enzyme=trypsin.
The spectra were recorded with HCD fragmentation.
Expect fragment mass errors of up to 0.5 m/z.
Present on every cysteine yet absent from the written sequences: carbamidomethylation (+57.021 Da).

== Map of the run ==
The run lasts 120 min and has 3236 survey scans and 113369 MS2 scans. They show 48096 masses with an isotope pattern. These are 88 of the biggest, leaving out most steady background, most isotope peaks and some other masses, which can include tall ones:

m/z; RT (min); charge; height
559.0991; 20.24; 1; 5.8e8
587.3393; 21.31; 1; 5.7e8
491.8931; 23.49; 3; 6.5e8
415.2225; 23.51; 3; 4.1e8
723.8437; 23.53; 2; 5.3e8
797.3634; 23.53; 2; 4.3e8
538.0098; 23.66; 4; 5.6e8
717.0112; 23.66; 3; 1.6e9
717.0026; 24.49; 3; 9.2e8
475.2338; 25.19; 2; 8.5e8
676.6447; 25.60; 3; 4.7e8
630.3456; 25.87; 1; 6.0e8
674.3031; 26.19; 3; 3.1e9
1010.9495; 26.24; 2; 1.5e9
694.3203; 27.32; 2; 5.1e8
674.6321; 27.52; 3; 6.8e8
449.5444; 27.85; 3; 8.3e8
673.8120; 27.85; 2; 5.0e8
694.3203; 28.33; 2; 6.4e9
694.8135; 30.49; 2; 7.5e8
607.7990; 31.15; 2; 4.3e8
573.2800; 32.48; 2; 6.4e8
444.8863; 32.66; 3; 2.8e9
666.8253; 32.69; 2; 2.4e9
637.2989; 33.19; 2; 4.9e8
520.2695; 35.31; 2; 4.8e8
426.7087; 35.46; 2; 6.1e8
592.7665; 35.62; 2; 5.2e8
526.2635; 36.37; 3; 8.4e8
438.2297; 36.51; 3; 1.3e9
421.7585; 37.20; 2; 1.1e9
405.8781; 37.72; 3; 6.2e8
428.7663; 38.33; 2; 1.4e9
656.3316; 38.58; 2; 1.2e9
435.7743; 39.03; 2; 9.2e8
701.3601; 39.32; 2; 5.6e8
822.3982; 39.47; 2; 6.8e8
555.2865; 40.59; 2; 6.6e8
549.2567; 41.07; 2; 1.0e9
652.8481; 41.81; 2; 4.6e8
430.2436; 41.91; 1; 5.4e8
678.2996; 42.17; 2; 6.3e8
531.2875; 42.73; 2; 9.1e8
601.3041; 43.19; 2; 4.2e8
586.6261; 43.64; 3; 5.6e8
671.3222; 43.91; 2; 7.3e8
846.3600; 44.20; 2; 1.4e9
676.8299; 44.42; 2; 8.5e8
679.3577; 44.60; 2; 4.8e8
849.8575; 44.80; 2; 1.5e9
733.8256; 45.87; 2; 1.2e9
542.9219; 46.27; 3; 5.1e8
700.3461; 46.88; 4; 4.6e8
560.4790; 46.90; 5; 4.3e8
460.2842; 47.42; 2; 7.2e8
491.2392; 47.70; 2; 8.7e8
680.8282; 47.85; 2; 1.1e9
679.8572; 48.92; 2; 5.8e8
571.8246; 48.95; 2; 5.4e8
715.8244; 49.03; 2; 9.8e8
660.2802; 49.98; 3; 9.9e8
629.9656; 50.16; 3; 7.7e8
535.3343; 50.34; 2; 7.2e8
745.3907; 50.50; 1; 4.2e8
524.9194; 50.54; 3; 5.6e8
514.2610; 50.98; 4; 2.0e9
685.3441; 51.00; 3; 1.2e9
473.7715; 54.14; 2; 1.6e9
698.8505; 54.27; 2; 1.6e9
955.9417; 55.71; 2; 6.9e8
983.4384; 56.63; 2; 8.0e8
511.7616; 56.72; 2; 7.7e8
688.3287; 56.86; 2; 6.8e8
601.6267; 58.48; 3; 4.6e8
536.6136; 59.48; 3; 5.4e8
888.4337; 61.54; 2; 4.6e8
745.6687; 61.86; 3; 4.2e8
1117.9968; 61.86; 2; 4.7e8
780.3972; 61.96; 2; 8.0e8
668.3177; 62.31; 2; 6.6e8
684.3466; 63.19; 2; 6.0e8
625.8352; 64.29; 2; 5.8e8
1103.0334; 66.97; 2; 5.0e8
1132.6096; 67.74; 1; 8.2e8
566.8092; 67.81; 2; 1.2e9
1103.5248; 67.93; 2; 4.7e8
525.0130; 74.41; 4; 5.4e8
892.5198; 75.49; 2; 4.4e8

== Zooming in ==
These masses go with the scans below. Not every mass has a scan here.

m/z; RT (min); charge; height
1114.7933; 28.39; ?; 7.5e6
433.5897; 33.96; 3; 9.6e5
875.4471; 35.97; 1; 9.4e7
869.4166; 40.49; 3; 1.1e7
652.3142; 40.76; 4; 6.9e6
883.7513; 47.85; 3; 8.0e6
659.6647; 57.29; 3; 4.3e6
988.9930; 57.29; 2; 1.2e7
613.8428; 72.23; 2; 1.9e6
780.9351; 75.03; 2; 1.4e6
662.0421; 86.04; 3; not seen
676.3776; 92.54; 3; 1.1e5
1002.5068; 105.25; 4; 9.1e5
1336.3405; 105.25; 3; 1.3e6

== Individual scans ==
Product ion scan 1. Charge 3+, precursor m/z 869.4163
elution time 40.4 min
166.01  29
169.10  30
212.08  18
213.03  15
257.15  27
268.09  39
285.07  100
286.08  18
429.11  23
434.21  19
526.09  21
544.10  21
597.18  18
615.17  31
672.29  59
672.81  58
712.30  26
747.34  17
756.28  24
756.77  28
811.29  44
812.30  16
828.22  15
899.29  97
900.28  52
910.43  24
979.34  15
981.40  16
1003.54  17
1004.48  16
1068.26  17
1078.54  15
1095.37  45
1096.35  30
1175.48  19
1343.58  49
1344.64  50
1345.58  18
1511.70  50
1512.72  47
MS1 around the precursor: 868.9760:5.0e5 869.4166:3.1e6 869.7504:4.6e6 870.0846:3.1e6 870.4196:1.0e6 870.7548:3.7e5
Top hit: FHPDTDDAPVPAPAGDQKDVVASEK
How sure: high, 90%
Peak annotations:
mz,ion
285.07,b2+
899.29,b8+
672.29,y13++
900.28,b8+ isotope
1511.70,y15+
1344.64,y13+ isotope
1343.58,y13+
1512.72,y15+ isotope
1095.37,b10+
1096.35,b10+ isotope
756.77,y15++
257.15,a2+
1175.48,y11+
434.21,y4+
597.18,b11++
1003.54,y9+
747.34,y7+
828.22,b7+

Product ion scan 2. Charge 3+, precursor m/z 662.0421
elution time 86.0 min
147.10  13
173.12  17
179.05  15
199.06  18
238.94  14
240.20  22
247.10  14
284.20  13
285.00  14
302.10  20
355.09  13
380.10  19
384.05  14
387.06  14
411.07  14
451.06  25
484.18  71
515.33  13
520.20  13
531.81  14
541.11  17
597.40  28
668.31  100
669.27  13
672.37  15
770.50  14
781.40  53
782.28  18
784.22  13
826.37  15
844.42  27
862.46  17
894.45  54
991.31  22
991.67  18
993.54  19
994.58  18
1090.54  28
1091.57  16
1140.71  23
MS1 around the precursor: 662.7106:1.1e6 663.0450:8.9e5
Top hit: EKDVSLTAFVLIALHEAK
How sure: very high, 99%
Peak annotations:
mz,ion
668.31,y6+
484.18,y4+
894.45,y8+
781.40,y7+
597.40,y5+ or y11-H2O++
1090.54,b10+
844.42,b8+
1140.71,y10+
993.54,y9+
782.28,y7+ isotope
1091.57,b10+ isotope
826.37,b8-H2O+
672.37,b6+
387.06,b7++
669.27,y6+ isotope
355.09,b3-H2O+
147.10,y1+

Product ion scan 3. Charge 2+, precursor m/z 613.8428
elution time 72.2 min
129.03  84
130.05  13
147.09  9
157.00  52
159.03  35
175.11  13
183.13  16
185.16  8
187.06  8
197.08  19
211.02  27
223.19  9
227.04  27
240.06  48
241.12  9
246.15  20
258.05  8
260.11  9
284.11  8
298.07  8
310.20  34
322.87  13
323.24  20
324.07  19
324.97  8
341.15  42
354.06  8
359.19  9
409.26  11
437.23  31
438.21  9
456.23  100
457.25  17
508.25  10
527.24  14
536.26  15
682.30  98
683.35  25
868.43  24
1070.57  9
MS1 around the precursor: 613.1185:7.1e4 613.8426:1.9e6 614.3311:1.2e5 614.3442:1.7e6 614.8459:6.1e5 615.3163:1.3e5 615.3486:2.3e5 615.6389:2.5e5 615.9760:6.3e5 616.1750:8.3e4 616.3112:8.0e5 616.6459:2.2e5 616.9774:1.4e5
Top hit: (carb)-ITTWPEPIVK
How sure: high, 90%
Peak annotations:
mz,ion
456.23,y4+
682.30,y6+
129.03,a1+
157.00,b1+
240.06,b2-H2O+
341.15,b3-H2O+ or y3-H2O+
159.03,immonium W
683.35,y6+ isotope
868.43,y7+
246.15,y2+
457.25,y4+ isotope
536.26,y9++
527.24,b4-H2O+
147.09,y1+
1070.57,y9+
359.19,y3+ or b3+
284.11,y5-H2O++
258.05,b2+

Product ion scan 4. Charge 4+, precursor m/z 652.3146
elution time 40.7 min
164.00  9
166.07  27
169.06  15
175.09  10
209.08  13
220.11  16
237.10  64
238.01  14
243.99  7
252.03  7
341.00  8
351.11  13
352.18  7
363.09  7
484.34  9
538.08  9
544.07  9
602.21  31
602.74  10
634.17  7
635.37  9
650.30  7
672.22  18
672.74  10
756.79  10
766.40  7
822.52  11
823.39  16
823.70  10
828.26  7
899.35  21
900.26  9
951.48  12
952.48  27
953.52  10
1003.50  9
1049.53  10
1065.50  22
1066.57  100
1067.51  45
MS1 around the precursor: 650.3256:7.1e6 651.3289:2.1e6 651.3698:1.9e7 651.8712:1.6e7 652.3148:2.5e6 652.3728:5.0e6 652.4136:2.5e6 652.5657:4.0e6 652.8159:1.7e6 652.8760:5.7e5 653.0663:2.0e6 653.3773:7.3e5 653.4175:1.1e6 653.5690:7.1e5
The same neutral mass as scan 1, in a different charge state and at about the same time. Recurring here: scan 1's b7+, b8+, y9+, y13++ and y15++.
Top hit: FHPDTDDAPVPAPAGDQKDVVASEK
How sure: high, 90%
Peak annotations:
mz,ion
899.35,b8+
672.74,y13++
756.79,y15++
900.26,b8+ isotope
1003.50,y9+
828.26,b7+
363.09,y3+

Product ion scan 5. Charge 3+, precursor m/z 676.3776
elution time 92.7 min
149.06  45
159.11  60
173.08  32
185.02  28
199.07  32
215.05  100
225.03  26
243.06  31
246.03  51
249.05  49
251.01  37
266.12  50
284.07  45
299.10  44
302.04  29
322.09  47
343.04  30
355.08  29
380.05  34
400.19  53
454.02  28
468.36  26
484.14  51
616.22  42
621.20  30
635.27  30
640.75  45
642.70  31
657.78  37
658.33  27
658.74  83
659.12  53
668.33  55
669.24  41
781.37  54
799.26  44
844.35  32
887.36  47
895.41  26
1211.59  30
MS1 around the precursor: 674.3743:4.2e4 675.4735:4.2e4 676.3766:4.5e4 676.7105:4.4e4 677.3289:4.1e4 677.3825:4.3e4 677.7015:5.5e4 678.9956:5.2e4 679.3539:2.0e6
Top hit: no reliable match

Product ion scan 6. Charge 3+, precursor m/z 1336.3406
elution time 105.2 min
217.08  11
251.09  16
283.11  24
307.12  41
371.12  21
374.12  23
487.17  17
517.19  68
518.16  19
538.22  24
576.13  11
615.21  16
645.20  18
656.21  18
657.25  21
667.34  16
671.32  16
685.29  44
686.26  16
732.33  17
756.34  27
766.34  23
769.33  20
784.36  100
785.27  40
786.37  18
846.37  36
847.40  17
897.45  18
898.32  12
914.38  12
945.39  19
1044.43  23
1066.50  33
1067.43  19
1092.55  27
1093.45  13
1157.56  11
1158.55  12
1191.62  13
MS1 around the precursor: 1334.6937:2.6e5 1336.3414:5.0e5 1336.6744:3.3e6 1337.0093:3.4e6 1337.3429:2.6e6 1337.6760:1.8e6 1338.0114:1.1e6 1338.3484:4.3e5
Top hit: LHTDAFVPGQPFELQFLVLENEYQVFVNSKPICQ
How sure: high, 90%
Peak annotations:
mz,ion
784.36,b7+
517.19,y4+
685.29,b6+
307.12,y2+
785.27,b7+ isotope
846.37,y7+
1066.50,b10+
1092.55,y9+
756.34,a7+
538.22,b5+
766.34,b7-H2O+
657.25,a6+
518.16,y4+ isotope
945.39,y8+
1067.43,b10+ isotope
645.20,y5+
732.33,y6+
847.40,y7+ isotope
251.09,b2+
686.26,b6+ isotope
667.34,b6-H2O+
1191.62,y10+
1093.45,y9+ isotope
914.38,b16++

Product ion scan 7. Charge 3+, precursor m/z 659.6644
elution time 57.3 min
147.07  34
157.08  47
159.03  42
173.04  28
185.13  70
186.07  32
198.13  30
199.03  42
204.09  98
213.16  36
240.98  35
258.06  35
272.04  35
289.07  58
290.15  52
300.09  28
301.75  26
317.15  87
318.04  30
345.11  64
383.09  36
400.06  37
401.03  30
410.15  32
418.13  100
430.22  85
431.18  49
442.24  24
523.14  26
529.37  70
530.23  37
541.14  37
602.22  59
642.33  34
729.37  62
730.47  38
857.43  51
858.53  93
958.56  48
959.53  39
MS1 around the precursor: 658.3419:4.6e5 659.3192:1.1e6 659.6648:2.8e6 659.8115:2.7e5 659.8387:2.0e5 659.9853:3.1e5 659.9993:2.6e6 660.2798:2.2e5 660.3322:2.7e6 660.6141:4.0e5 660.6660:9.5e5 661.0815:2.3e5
Top hit: IACEQCQETGASLVLLGK
How sure: very high, 99%
Peak annotations:
mz,ion
204.09,y2+
317.15,y3+
430.22,y4+
529.37,y5+
185.13,b2+
345.11,b3+
729.37,y7+
602.22,b5+
857.43,y9+
958.56,y10+
157.08,a2+
730.47,y7+ isotope
642.33,y6+
147.07,y1+
300.09,y3-NH3+
173.04,b3++
301.75,b5++

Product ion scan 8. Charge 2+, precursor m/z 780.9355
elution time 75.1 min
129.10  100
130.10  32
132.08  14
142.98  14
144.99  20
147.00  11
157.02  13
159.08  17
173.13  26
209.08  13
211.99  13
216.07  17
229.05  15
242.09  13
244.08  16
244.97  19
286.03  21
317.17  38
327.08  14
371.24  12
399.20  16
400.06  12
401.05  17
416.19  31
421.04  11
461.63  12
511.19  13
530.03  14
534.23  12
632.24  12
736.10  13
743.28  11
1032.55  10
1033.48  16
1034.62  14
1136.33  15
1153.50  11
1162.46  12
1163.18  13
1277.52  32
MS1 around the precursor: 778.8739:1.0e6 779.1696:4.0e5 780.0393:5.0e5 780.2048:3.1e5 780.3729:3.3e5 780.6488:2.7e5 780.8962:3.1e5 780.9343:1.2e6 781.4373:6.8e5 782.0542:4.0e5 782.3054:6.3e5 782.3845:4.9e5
Top hit: (carb)-LKDEGVELFAVGIK
How sure: low, 40%
Peak annotations:
mz,ion
129.10,a1+
317.17,y3+
416.19,y4+
511.19,b4-H2O+
157.02,b1+
242.09,y2-H2O+
147.00,y1+
1032.55,y10+

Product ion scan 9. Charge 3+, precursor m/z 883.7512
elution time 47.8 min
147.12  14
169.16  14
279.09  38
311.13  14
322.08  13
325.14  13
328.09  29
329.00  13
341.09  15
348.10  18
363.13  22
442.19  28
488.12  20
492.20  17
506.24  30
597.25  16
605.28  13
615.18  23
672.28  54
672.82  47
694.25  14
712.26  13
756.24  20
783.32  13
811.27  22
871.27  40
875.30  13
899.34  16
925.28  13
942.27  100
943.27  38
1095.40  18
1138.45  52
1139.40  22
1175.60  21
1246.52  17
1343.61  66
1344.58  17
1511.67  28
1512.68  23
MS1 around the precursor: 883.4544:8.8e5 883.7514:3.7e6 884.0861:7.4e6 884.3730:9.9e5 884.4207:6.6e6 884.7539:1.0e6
Top hit: (carb)-FHPDTDDAPVPAPAGDQKDVVASEK
How sure: very low, 35%
Peak annotations:
mz,ion
942.27,b8+
1343.61,y13+
672.28,y13++
1138.45,b10+
871.27,b7+
943.27,b8+ isotope
328.09,b2+
1511.67,y15+
1512.68,y15+ isotope
1139.40,b10+ isotope
363.13,y3+
1175.60,y11+
756.24,b6+
1344.58,y13+ isotope
1246.52,y12+
147.12,y1+
925.28,b8-NH3+
875.30,y8+

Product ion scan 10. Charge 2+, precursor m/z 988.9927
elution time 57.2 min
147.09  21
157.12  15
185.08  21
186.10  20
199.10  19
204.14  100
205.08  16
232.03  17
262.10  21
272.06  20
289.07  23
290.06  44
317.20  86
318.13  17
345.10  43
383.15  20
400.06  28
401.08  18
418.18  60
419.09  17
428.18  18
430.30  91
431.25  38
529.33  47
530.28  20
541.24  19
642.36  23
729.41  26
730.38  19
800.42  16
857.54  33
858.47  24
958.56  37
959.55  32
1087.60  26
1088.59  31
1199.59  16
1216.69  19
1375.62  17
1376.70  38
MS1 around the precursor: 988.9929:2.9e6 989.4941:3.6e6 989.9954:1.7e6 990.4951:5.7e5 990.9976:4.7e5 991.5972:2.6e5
The same neutral mass as scan 7, in a different charge state and at about the same time. The peaks in common include that scan's y2+, y3+, y4+, y5+, y6+, y7+, y9+ and y10+.
Top hit: IACEQCQETGASLVLLGK
How sure: very high, 99%
Peak annotations:
mz,ion
204.14,y2+
430.30,y4+
317.20,y3+
529.33,y5+
345.10,b3+
958.56,y10+
857.54,y9+
1087.60,y11+
729.41,y7+
642.36,y6+
185.08,b2+
147.09,y1+
530.28,y5+ isotope
1375.62,y13+
800.42,y8+
157.12,a2+

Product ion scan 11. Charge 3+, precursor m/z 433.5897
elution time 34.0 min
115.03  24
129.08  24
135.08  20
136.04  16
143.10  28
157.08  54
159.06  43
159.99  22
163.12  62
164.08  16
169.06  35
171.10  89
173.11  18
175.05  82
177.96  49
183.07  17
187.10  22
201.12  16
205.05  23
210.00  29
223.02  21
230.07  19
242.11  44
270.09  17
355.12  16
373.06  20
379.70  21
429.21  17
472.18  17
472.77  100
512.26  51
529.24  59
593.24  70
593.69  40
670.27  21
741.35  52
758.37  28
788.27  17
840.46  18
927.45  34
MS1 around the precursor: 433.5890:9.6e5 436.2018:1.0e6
Top hit: LGAISVTQPTRR
How sure: very high, 99%
Peak annotations:
mz,ion
472.77,y8++
171.10,b2+
175.05,y1+
593.24,y11++
529.24,y4+
157.08,y1-H2O+
512.26,y4-NH3+
242.11,b3+
143.10,a2+
758.37,y6+
379.70,y6++
840.46,y7-NH3+
429.21,y7++
355.12,b4+

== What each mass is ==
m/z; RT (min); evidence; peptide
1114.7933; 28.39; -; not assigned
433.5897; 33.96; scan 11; LGAISVTQPTRR
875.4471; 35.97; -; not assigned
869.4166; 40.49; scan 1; FHPDTDDAPVPAPAGDQKDVVASEK
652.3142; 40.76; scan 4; FHPDTDDAPVPAPAGDQKDVVASEK
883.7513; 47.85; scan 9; (carb)-FHPDTDDAPVPAPAGDQKDVVASEK (only a guess)
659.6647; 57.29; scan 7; IACEQCQETGASLVLLGK
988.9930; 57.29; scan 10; IACEQCQETGASLVLLGK
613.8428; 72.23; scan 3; (carb)-ITTWPEPIVK
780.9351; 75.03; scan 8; (carb)-LKDEGVELFAVGIK (only a guess)
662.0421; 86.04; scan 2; EKDVSLTAFVLIALHEAK
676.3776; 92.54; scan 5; not assigned
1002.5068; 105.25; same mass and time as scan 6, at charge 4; LHTDAFVPGQPFELQFLVLENEYQVFVNSKPICQ
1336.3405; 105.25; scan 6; LHTDAFVPGQPFELQFLVLENEYQVFVNSKPICQ